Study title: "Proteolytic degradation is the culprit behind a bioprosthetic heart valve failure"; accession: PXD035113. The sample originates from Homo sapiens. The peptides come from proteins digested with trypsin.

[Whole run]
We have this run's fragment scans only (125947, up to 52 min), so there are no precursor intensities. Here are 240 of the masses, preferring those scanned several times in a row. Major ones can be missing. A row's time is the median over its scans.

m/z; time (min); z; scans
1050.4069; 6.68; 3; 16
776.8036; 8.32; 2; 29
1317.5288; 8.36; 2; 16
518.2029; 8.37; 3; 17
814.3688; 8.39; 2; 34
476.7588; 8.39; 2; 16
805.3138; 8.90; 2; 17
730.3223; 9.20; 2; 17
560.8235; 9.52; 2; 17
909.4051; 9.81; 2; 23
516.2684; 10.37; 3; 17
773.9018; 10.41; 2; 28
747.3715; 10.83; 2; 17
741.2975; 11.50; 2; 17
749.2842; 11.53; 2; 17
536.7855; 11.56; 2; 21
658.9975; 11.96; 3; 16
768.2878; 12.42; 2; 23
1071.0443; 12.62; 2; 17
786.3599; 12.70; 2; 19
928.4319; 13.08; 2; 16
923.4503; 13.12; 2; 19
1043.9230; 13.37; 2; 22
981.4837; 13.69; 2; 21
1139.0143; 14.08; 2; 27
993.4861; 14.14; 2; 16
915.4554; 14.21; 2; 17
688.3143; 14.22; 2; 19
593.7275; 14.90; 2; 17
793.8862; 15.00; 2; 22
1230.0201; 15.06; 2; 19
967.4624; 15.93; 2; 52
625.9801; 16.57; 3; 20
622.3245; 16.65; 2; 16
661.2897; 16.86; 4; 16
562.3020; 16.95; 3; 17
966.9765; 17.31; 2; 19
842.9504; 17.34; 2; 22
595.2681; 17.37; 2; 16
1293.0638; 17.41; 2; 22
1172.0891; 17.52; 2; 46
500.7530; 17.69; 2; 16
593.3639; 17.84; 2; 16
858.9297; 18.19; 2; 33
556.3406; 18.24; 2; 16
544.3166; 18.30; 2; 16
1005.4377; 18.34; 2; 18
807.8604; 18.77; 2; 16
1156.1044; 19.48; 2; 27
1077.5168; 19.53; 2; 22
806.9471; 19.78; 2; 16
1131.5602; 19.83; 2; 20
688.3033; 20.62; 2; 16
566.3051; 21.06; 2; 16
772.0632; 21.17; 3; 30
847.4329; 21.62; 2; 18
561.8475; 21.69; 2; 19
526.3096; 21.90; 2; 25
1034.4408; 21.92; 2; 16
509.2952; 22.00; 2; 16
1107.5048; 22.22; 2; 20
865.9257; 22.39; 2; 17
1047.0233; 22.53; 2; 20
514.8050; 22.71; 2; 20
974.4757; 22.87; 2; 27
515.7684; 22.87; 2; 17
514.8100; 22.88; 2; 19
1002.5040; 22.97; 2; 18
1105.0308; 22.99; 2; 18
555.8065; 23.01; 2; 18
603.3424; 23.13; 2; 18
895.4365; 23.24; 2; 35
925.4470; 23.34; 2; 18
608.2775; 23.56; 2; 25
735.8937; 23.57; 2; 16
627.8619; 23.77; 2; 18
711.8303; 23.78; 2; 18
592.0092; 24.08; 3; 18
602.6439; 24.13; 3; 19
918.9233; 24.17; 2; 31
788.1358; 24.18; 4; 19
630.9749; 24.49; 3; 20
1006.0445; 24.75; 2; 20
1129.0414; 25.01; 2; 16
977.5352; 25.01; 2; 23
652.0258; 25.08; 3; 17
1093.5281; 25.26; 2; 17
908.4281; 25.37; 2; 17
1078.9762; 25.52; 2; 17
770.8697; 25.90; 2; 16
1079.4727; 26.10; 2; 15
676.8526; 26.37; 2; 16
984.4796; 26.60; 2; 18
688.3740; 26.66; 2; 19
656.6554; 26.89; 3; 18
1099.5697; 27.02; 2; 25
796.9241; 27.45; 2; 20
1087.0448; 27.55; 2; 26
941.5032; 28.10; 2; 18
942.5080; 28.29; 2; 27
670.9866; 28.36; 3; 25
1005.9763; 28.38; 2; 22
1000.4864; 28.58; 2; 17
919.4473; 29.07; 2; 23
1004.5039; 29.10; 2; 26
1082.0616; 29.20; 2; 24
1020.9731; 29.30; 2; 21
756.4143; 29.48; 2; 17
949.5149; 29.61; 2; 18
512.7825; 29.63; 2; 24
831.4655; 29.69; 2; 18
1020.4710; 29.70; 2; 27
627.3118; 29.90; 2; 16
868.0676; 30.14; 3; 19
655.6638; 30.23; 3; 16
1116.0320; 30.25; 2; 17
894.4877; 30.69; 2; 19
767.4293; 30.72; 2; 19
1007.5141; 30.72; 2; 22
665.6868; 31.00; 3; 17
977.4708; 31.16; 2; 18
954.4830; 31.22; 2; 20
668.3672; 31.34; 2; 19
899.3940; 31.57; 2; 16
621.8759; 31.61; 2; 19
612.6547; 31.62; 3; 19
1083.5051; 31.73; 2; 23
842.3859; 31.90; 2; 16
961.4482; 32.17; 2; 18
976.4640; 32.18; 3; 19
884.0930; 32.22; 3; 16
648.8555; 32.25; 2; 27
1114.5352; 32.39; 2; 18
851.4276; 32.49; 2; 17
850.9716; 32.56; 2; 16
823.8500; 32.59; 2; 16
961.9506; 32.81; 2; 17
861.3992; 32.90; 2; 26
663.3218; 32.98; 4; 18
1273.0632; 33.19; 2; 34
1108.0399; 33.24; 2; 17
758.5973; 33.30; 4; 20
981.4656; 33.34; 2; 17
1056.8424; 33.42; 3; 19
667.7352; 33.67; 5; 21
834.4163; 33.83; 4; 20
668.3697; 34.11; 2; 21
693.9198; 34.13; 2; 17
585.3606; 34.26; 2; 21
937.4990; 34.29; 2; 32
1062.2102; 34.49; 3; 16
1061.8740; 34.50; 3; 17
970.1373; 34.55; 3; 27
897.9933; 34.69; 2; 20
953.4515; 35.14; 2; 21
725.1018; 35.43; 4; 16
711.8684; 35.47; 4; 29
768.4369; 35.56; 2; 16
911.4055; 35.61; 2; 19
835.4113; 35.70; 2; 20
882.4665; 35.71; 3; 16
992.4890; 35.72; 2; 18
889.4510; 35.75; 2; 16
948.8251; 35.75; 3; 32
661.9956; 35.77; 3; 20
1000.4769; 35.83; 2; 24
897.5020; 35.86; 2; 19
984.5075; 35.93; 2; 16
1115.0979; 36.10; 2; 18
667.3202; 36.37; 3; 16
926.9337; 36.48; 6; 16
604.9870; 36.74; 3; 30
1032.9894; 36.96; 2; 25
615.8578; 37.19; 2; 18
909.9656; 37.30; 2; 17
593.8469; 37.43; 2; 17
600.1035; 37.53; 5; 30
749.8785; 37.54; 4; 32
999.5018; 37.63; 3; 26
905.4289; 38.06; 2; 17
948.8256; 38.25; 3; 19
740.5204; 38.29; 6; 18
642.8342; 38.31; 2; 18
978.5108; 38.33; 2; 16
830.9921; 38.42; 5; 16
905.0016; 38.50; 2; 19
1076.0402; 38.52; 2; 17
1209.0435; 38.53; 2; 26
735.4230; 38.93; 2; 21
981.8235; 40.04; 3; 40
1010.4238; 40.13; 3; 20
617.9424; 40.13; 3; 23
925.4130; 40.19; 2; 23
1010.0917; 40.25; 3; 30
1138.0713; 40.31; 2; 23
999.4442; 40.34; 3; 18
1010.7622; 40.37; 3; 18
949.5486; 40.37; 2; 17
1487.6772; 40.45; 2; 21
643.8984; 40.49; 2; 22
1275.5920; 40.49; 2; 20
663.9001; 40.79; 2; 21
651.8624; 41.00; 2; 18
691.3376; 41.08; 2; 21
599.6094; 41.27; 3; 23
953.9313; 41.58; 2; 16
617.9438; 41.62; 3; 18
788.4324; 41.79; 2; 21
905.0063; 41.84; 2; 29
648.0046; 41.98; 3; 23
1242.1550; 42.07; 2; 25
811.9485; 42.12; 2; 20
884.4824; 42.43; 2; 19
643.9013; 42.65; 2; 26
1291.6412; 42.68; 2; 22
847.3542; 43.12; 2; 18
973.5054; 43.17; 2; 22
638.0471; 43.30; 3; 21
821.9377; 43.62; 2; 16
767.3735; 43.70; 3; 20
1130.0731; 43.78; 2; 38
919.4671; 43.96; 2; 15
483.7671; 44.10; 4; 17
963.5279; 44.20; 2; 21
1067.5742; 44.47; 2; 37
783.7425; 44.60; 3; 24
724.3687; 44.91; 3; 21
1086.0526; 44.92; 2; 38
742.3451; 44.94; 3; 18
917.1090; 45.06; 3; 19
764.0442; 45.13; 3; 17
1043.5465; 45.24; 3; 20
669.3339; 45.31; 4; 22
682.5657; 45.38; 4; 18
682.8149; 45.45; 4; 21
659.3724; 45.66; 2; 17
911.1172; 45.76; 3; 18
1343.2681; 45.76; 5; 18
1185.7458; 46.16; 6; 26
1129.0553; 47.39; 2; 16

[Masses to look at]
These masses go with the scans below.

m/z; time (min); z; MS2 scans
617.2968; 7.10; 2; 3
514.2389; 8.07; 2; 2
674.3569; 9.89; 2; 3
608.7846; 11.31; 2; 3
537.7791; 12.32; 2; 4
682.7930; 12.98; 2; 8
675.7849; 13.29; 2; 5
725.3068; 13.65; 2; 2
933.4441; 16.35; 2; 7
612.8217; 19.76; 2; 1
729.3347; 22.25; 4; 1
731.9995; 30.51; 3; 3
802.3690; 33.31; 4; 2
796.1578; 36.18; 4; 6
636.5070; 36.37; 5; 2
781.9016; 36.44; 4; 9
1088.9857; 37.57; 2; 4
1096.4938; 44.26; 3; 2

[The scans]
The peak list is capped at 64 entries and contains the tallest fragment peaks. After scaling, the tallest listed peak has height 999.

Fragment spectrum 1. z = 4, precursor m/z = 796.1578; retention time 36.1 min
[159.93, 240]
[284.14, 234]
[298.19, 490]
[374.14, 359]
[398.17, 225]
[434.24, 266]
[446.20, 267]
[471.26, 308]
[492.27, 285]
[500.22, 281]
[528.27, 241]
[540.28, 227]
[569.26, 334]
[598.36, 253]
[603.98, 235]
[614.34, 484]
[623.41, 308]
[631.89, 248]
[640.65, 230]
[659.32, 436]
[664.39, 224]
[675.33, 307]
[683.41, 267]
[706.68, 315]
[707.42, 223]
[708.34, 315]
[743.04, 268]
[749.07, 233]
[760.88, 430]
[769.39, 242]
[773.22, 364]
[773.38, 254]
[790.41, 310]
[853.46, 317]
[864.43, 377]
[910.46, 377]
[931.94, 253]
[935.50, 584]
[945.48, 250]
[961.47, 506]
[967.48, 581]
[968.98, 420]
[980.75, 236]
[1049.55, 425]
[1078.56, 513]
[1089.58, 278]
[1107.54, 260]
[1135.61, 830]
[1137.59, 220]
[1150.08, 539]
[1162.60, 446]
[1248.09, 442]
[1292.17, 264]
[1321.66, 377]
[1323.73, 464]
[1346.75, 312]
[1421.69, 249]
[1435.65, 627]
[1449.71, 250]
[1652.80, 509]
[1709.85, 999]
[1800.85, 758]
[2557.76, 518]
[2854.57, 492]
Peak identities:
492.27  y4
864.43  y7 +SD(cam)L
1135.61  y10 +SAL
790.41  y22^3
598.36  b6
760.88  b15^2
931.94  b18^2 +MPN
967.48  b19^2 +A
1449.71  b28^2
434.24  b9-17^2
Ranking:
1. KVADALTNAVAHVDDMPNALSALSD(cam)LHAHK	0.20
2. KVADALTNAVAHVDDMPNALSALSDLHAH(cam)K	0.10
3. KVADALTNAVAHVDDMPNALSALSDLH(cam)AHK	0.05
These differ only in where the modification sits.

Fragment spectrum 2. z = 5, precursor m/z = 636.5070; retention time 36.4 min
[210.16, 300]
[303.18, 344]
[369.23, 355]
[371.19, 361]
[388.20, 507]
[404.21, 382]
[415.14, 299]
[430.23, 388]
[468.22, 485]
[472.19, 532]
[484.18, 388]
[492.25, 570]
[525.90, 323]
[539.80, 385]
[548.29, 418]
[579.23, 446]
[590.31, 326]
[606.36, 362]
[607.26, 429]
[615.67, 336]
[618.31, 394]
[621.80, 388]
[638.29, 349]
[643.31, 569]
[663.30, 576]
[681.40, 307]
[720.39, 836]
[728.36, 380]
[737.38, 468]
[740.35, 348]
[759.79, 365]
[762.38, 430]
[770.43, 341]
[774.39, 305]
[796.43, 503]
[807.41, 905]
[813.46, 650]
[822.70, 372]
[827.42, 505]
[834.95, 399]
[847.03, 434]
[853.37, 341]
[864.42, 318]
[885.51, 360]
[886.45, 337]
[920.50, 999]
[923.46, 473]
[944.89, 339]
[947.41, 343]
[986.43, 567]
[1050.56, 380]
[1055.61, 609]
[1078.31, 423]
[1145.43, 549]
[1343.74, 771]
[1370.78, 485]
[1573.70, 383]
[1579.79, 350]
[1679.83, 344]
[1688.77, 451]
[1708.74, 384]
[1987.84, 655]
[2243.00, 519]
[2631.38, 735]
Peak identities:
303.18  y5^2
720.39  y6 +D
807.41  y7 +S
404.21  y7^2
920.50  y8 +L
737.38  y14^2
813.46  b8
853.37  b16^2
663.30  b19^3 +PNA
210.16  b2-18
681.40  b7-18
796.43  b8-17
371.19  internal-ADAL
Ranking:
1. KVADALTNAVAHVDDM(ox)PNALSALSDLHAHK with a calcium ion in place of two protons (+37.947 Da) (unlocalised)	0.35
2. KVADALTNAVAH(ox)VDDMPNALSALSDLHAHK with a calcium ion in place of two protons (+37.947 Da) (unlocalised)	0.05
These differ only in where the modification sits.

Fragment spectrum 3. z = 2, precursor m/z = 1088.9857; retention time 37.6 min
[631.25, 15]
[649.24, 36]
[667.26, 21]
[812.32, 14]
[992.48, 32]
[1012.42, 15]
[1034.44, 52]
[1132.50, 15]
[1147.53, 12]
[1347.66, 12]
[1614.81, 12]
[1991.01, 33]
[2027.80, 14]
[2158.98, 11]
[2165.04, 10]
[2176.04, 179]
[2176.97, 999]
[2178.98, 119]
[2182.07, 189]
Peak identities:
1034.44  y8
1147.53  y9 +L
1347.66  y11 +SL
667.26  b5
649.24  b5-18
1012.42  b8-18
Ranking:
1. C(pyrocam)QFFTYSLLPEDC(cam)KEEK	0.35

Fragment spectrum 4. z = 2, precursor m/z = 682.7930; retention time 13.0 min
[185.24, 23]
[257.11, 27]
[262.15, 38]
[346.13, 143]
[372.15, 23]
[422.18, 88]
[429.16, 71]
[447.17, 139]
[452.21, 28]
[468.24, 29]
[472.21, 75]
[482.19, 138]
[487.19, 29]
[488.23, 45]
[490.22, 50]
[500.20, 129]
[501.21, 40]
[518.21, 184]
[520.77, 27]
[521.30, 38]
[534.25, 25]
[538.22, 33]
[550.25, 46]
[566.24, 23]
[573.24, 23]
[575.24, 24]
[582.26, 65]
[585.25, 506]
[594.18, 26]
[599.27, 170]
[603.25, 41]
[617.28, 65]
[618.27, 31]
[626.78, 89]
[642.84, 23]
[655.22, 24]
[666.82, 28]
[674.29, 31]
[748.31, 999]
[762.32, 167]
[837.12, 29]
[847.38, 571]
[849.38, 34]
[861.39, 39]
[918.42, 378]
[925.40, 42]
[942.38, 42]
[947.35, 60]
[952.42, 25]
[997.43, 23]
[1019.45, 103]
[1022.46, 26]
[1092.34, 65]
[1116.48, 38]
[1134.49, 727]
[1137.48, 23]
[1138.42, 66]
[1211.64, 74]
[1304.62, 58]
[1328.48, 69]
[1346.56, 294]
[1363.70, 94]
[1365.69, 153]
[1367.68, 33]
Peak identities:
262.15  y2 +SR
422.18  y3 +C(cam)
585.25  y4 +Y
748.31  y5 +Y
861.39  y6 +I
918.42  y7 +G
1019.45  y8 +T
1134.49  y9 +D
346.13  b3 +SE(me)D
447.17  b4 +T
617.28  b6 +GI
1116.48  y9-18
429.16  b4-18
599.27  b6-18
762.32  b7-18
925.40  b8-18
Ranking:
1. SE(me)DTGIYYC(cam)SR	0.90

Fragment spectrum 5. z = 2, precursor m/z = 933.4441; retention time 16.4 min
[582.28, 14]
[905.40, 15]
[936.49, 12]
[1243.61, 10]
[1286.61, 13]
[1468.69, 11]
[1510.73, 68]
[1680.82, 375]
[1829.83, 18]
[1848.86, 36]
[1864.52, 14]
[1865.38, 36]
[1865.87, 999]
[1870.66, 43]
Peak identities:
1243.61  y12
1510.73  y15 +PP(ox)G
1680.82  y17 +P(ox)G
905.40  b10
1865.87  parent
Ranking:
1. GQP(ox)GPP(ox)GPQGPP(ox)GIGYEGR	0.35

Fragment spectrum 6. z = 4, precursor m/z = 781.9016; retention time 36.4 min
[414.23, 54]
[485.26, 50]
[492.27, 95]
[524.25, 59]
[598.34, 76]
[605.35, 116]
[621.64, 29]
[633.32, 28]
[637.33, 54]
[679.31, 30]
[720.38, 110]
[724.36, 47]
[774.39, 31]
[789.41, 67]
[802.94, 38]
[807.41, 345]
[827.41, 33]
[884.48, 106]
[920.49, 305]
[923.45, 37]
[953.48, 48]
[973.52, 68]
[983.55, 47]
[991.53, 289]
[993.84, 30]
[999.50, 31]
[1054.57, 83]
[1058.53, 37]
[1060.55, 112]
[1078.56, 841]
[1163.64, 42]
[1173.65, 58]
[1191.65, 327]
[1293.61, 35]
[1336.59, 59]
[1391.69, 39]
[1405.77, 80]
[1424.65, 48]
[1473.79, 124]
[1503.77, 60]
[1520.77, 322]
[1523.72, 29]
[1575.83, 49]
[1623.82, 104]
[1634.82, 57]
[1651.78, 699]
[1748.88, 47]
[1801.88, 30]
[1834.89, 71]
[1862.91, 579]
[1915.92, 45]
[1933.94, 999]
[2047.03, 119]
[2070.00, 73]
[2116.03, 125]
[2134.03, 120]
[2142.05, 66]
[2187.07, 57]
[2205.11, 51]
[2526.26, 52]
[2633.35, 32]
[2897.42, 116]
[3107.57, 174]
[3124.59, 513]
Peak identities:
492.27  y4
605.35  y5 +L
720.38  y6 +D
807.41  y7 +S
920.49  y8 +L
991.53  y9 +A
1078.56  y10 +S
1473.79  y14
1834.89  y17 +DDM
2142.05  y20 +AHV
2897.42  y28
999.50  y29^3 +V
414.23  b4
884.48  b9
983.55  b10 +V
1191.65  b12 +AH
1405.77  b14 +VD
1520.77  b15 +D
1651.78  b16 +M
1748.88  b17 +P
1862.91  b18 +N
621.64  b18^3
1933.94  b19 +A
2047.03  b20 +L
2134.03  b21 +S
2205.11  b22 +A
2633.35  b26
789.41  y7-18
973.52  y9-18
1060.55  y10-18
1173.65  b12-18
923.45  b18-17^2
1915.92  b19-18
2116.03  b21-18
1058.53  b21-18^2
2187.07  b22-18
1623.82  a16
3124.59  parent
Ranking:
1. KVADALTNAVAHVDDMPNALSALSDLHAHK	0.99

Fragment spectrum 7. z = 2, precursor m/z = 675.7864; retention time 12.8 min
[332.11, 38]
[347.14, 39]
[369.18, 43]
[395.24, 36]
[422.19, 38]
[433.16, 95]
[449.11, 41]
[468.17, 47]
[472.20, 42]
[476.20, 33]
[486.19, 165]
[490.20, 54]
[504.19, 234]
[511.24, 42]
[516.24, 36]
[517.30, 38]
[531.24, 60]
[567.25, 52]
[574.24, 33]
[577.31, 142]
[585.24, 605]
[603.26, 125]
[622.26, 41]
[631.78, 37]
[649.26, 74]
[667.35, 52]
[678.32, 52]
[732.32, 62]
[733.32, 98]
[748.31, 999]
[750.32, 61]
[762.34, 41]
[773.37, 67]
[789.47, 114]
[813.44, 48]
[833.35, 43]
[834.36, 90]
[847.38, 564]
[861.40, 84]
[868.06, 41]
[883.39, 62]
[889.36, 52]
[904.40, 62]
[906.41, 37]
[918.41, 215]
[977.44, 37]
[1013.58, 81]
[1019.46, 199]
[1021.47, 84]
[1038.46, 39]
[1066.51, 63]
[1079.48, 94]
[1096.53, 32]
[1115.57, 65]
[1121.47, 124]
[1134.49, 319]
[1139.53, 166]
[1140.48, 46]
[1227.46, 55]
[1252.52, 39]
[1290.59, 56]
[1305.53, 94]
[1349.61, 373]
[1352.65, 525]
Compared with scan 4, this peptide measures about 14.01 Da lighter. Recurring here: scan 4's y3, y4, y5, y6, y7, y8 and y9. Shifted by that mass: that scan's b3 to 332.11, b4 to 433.16, b6 to 603.26.
Peak identities:
422.19  y3 +C(cam)SR
585.24  y4 +Y
748.31  y5 +Y
861.40  y6 +I
918.41  y7 +G
1019.46  y8 +T
1134.49  y9 +D
332.11  b3 +SED
433.16  b4 +T
603.26  b6 +GI
Ranking:
1. SEDTGIYYC(cam)SR	0.99

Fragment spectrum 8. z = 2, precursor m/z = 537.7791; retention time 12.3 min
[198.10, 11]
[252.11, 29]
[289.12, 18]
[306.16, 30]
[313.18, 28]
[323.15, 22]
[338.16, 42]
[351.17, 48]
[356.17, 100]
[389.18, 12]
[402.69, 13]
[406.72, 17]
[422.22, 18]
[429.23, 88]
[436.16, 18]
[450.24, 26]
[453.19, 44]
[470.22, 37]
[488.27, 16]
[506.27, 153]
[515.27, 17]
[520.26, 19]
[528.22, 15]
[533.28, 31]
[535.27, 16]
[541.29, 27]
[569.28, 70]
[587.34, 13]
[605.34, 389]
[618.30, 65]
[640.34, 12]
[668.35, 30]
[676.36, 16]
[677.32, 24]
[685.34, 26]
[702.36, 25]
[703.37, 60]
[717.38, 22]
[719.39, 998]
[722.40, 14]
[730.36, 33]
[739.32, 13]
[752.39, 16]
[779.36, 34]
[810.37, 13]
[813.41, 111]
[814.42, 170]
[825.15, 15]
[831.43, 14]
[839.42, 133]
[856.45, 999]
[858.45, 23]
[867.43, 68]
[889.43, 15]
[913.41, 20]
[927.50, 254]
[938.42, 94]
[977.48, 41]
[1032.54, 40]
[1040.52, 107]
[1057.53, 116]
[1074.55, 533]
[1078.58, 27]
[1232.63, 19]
Peak identities:
306.16  y2 +MR
506.27  y4 +VT
605.34  y5 +V
719.39  y6 +N
856.45  y7 +H
927.50  y8 +A
356.17  b3 +FAH
470.22  b4 +N
569.28  b5 +V
668.35  b6 +V
488.27  y4-18
587.34  y5-18
702.36  y6-17
839.42  y7-17
338.16  b3-18
453.19  b4-17
1074.55  parent
252.11  internal-HN
Ranking:
1. FAHNVVTMR	0.99

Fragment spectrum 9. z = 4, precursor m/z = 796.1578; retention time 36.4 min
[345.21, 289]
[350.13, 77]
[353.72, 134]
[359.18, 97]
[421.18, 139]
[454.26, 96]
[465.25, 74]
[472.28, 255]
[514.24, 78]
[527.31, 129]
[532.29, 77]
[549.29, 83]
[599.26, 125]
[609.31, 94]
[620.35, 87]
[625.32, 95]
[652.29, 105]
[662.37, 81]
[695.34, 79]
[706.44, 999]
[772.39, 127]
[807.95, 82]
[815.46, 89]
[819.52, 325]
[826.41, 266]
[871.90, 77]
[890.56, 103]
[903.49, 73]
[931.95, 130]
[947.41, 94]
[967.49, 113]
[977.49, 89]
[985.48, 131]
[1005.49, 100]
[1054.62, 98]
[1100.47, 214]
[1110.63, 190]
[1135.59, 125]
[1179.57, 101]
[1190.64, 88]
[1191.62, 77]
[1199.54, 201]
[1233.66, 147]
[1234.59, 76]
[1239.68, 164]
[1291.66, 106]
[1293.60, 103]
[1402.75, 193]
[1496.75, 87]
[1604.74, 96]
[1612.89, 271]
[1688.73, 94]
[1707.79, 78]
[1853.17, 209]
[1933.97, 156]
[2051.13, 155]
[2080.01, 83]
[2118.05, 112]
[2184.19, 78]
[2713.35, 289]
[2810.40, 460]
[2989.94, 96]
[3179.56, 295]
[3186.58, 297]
Peak identities:
549.29  y4
662.37  y5 +L
1135.59  y10
985.48  y28^3
826.41  b16^2
931.95  b18^2 +PN
1933.97  b19 +A
967.49  b19^2
2810.40  b27-17
Ranking:
1. KVADALTNAVAHVDDMPNALSALSDLH(cam)AHK	0.20
2. KVADALTNAVAHVDDMPNALSALSDLHAH(cam)K	0.20
These differ only in where the modification sits.

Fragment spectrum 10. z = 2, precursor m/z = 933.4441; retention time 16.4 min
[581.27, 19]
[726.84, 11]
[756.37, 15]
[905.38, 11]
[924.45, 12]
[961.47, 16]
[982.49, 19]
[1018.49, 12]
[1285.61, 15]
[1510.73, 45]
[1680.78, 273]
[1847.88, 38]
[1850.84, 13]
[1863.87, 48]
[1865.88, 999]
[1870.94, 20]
Peak identities:
581.27  y5
961.47  y9
1018.49  y10 +G
1510.73  y15
1680.78  y17 +P(ox)G
1285.61  b14
924.45  parent-18^2
1865.88  parent
Ranking:
1. GQP(ox)GPP(ox)GPQGPP(ox)GIGYEGR	0.30

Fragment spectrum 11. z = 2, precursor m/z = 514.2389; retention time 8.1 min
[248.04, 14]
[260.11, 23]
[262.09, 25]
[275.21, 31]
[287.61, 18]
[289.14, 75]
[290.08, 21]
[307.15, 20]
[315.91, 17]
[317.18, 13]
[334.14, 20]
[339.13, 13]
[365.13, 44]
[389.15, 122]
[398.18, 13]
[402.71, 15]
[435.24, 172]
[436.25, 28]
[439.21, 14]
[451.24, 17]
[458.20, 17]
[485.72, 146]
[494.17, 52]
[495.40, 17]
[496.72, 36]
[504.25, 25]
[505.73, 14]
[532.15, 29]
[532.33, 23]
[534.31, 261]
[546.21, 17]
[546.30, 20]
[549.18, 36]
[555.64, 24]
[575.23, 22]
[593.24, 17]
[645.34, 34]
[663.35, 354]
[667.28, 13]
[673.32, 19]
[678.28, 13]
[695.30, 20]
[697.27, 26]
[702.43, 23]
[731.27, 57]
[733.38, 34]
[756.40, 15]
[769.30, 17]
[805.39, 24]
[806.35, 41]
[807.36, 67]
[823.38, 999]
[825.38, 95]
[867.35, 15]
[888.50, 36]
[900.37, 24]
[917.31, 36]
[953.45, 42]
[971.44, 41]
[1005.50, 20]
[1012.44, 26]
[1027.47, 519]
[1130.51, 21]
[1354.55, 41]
Peak identities:
275.21  y2 +KK
435.24  y3 +C(cam)
534.31  y4 +V
663.35  y5 +E
823.38  y6 +C(cam)
485.72  y7^2 +F
365.13  b3 +GFC(cam)
494.17  b4 +E
593.24  b5 +V
645.34  y5-18
806.35  y6-17
575.23  b5-18
1027.47  parent
260.11  internal-VC(cam)
289.14  internal-C(cam)K
290.08  internal-C(cam)E
389.15  internal-C(cam)EV
549.18  internal-C(cam)EVC(cam)
Ranking:
1. GFC(cam)EVC(cam)KK	0.99

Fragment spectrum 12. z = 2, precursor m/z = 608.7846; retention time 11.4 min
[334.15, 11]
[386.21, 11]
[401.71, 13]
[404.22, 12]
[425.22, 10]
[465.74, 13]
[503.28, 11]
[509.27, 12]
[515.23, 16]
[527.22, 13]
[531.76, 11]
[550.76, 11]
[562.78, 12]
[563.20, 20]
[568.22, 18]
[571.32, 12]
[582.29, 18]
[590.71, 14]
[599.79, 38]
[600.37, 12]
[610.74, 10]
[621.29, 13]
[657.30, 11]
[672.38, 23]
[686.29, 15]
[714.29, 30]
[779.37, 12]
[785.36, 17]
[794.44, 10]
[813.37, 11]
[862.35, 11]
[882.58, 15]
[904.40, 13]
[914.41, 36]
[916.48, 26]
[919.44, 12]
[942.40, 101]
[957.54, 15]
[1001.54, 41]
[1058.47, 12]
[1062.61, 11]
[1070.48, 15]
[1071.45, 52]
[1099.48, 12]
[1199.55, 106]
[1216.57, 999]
Peak identities:
404.22  y3 +EQK
503.28  y4 +V
714.29  b6
813.37  b7 +V
942.40  b8 +E
1070.48  b9 +Q
386.21  y3-18
568.22  b5-17
527.22  b9-17^2
686.29  a6
785.36  a7
599.79  parent-18^2
1216.57  parent
Ranking:
1. C(pyrocam)EGRVEVEQK	0.35

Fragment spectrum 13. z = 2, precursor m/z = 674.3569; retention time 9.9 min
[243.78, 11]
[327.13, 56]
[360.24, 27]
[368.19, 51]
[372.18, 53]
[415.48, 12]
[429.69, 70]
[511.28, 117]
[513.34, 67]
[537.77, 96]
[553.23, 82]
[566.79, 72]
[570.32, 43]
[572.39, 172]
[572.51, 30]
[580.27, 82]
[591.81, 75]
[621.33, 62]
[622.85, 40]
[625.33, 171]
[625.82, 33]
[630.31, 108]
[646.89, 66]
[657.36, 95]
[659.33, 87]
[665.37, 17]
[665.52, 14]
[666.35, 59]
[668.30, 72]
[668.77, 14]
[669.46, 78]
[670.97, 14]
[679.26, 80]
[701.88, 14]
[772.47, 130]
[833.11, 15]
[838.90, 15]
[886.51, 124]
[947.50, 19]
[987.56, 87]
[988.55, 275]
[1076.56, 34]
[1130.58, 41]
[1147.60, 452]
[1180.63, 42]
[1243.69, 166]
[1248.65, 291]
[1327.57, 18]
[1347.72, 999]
Peak identities:
360.24  y3 +KGR
572.39  y5 +LV
772.47  y7 +AE
886.51  y8 +N
987.56  y9 +T
1147.60  y10 +C(cam)
1248.65  y11 +T
1130.58  y10-17
Ranking:
1. VTC(cam)TNAELVKGR	0.99

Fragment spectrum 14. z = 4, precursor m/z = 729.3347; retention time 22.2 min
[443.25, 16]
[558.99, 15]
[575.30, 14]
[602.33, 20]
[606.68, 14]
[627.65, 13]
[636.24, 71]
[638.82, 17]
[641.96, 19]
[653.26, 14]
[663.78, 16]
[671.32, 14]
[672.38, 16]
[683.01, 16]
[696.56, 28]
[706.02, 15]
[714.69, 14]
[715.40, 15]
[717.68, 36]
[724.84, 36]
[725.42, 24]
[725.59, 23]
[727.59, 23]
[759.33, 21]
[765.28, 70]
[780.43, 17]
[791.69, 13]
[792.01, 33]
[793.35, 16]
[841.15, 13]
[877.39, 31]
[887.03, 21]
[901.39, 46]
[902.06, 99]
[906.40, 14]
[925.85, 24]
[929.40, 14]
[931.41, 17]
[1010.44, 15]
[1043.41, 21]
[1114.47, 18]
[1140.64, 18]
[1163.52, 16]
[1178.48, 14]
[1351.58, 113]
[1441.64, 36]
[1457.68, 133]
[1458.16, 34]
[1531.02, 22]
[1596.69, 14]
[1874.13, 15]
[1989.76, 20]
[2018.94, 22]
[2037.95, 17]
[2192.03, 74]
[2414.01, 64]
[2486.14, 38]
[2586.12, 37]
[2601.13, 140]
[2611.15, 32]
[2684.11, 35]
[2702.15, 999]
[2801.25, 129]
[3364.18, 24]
Peak identities:
636.24  y5
765.28  y6 +E
1163.52  y10
925.85  y15^2
2486.14  y20
2601.13  y21 +D
2702.15  y22 +T
1351.58  y22^2
901.39  y22^3
2801.25  y23 +V
641.96  b16^3
1178.48  y19-17^2
2684.11  y22-18
2018.94  b17-18
724.84  parent-18^4
Ranking:
1. LVTDLTKVH(cam)TEC(cam)C(cam)HGDLLEC(cam)ADDR	0.15
2. LVTDLTK(cam)VHTEC(cam)C(cam)HGDLLEC(cam)ADDR	0.10
3. LVTD(cam)LTKVHTEC(cam)C(cam)HGDLLEC(cam)ADDR	0.05
These differ only in where the modification sits.

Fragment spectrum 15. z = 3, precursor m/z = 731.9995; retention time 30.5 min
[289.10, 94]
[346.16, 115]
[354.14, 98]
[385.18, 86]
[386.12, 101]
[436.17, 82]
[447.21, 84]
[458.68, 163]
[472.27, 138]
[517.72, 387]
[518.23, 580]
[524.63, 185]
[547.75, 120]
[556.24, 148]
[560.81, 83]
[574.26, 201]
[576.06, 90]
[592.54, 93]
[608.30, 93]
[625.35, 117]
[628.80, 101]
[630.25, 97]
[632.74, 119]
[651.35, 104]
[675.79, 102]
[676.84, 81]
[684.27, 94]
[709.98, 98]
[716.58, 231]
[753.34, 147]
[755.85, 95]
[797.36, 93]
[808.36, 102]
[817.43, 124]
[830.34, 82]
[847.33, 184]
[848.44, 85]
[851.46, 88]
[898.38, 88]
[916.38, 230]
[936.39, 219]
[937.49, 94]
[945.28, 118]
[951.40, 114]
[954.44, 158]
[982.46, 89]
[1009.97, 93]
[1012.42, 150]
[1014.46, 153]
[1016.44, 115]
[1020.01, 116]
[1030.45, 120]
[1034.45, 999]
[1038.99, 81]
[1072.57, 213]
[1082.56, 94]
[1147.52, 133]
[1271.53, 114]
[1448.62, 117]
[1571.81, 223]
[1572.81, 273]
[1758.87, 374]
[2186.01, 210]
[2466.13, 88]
Peak identities:
808.36  y6
1034.45  y8 +PE
517.72  y8^2
1147.52  y9 +L
574.26  y9^2
755.85  y12^2 +YSL
289.10  b2 +C(cam)Q
436.17  b3 +F
684.27  b5 +FT
847.33  b6 +Y
1016.44  y8-18
797.36  y13-18^2
916.38  b7-18
1030.45  b8-17
951.40  b15-17^2
630.25  internal-PEDC(cam)K
Ranking:
1. C(cam)QFFTYSLLPEDC(cam)KEEK	0.90

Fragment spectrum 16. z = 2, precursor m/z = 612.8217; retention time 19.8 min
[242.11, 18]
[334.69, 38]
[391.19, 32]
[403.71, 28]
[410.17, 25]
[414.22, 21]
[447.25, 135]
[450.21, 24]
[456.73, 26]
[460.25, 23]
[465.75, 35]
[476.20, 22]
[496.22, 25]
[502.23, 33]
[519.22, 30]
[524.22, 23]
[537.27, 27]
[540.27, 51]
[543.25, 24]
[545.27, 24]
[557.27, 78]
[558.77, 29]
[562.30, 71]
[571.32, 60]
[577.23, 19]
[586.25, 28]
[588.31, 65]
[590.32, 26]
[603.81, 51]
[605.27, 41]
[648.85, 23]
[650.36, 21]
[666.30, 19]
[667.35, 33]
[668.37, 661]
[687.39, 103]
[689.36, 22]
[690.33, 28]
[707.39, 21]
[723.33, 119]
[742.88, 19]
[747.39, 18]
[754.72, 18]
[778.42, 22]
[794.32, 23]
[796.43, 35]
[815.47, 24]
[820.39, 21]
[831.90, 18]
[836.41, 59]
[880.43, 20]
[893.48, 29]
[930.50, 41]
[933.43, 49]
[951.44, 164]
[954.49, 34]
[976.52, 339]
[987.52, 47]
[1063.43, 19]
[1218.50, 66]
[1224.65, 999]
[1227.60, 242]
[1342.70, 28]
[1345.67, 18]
Peak identities:
460.25  y4
588.31  y5 +Q
687.39  y6 +V
815.47  y7 +K
930.50  y8 +D
465.75  y8^2
410.17  b3 +FFD
880.43  b7
747.39  b6-18
603.81  parent-18^2
Ranking:
1. FFDKVQDLGR	0.90
Probably co-isolated: FKDLGEENFK [z=2] - y4 537.27, y5 666.30, y7 836.41, b8 933.43, y8 951.44

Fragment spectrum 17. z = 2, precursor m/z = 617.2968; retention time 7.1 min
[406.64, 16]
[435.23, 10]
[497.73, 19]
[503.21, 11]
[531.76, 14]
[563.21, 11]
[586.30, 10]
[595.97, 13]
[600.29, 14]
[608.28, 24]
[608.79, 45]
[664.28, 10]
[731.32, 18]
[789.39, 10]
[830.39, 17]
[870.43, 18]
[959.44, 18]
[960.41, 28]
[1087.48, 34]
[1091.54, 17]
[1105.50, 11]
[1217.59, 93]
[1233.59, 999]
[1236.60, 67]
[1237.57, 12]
Peak identities:
503.21  b4
731.32  b6 +VE
830.39  b7 +V
959.44  b8 +E
1087.48  b9 +Q
608.79  parent-17^2
Ranking:
1. C(cam)EGRVEVEQK	0.90

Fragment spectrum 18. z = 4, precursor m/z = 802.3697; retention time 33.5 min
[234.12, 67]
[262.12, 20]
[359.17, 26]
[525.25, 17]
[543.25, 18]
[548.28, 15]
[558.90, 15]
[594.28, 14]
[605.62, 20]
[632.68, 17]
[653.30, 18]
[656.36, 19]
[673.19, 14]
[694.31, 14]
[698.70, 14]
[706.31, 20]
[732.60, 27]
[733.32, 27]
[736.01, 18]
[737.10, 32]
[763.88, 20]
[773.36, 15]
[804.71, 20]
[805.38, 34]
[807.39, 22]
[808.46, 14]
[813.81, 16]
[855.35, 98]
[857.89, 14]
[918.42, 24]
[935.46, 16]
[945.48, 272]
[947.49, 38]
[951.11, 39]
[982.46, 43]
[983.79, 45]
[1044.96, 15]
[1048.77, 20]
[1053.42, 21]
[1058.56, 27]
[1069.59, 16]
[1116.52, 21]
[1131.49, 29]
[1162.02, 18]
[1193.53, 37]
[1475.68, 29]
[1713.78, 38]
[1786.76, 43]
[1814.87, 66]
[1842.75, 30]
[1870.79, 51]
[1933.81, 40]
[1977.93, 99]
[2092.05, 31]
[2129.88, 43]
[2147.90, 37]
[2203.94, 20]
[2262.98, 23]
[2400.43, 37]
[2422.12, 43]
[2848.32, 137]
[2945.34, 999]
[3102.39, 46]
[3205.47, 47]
Peak identities: none made
Ranking: unidentified

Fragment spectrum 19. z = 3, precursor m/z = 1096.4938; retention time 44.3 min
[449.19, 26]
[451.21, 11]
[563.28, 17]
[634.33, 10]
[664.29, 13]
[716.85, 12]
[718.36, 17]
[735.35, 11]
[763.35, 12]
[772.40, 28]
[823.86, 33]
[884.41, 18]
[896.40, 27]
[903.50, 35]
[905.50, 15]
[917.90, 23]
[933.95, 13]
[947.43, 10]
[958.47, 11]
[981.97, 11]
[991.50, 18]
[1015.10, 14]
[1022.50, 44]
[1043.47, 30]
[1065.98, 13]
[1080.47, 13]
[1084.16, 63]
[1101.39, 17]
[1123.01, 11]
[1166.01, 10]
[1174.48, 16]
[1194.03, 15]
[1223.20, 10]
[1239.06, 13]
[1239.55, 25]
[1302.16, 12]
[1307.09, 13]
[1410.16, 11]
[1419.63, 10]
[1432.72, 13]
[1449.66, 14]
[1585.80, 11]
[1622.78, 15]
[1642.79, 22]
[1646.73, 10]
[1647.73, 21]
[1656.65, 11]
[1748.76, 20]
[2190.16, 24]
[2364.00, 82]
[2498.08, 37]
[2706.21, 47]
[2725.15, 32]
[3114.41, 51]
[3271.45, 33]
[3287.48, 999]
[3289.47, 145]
Peak identities:
449.19  y3 +C(cam)NR
896.40  y7
1043.47  y8 +F
2498.08  y21
2725.15  y23 +NI
1419.63  y24^2 +I
563.28  b6
903.50  b9 +NIL
1642.79  b16
772.40  b8-18
3287.48  parent
Ranking:
1. TAGYGINILGM(ox)DPLSTPFDNEFYNGLC(cam)NR plus a sodium ion in place of a proton (+21.982 Da), site not determined	0.30
2. TAGYGINILGMDP(ox)LSTPFDNEFYNGLC(cam)NR plus a sodium ion in place of a proton (+21.982 Da), site not determined	0.05
These differ only in where the modification sits.

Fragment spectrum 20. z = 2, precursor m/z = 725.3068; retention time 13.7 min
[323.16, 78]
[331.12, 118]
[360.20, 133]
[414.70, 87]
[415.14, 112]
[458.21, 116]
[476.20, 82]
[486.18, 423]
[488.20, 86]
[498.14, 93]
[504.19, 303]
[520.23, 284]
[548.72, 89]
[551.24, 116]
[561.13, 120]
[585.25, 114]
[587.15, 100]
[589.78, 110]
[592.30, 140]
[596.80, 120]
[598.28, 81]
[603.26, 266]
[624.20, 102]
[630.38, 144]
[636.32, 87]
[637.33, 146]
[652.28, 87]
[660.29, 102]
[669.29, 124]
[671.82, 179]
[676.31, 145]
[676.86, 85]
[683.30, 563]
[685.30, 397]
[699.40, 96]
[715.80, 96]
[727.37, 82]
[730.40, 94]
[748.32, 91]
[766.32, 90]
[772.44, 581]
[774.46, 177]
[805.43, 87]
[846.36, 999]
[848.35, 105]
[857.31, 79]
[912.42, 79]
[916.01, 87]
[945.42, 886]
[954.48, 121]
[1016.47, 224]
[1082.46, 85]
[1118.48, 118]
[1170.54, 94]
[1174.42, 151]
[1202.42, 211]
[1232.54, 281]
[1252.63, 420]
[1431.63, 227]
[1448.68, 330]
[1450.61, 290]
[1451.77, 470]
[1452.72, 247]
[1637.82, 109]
Peak identities: none made
Ranking: unassigned

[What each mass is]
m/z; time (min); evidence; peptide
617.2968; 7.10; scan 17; C(cam)EGRVEVEQK
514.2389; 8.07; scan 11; GFC(cam)EVC(cam)KK
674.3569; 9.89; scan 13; VTC(cam)TNAELVKGR
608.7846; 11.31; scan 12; C(pyrocam)EGRVEVEQK (only a guess)
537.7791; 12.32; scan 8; FAHNVVTMR
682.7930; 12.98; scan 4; SE(me)DTGIYYC(cam)SR
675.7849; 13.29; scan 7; SEDTGIYYC(cam)SR
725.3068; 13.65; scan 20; unlabelled
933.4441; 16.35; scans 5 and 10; GQP(ox)GPP(ox)GPQGPP(ox)GIGYEGR (only a guess)
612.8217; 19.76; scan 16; FFDKVQDLGR
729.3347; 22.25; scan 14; LVTDLTKVH(cam)TEC(cam)C(cam)HGDLLEC(cam)ADDR (only a guess)
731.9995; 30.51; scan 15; C(cam)QFFTYSLLPEDC(cam)KEEK
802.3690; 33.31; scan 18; unlabelled
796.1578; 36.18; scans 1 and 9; KVADALTNAVAHVDDMPNALSALSD(cam)LHAHK (only a guess)
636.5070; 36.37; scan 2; KVADALTNAVAHVDDM(ox)PNALSALSDLHAHK + a calcium ion in place of two protons (+37.947 Da) (site open) (only a guess)
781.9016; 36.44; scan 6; KVADALTNAVAHVDDMPNALSALSDLHAHK
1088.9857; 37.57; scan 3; C(pyrocam)QFFTYSLLPEDC(cam)KEEK (only a guess)
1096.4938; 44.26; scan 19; TAGYGINILGM(ox)DPLSTPFDNEFYNGLC(cam)NR + a sodium ion in place of a proton (+21.982 Da) (site open) (only a guess)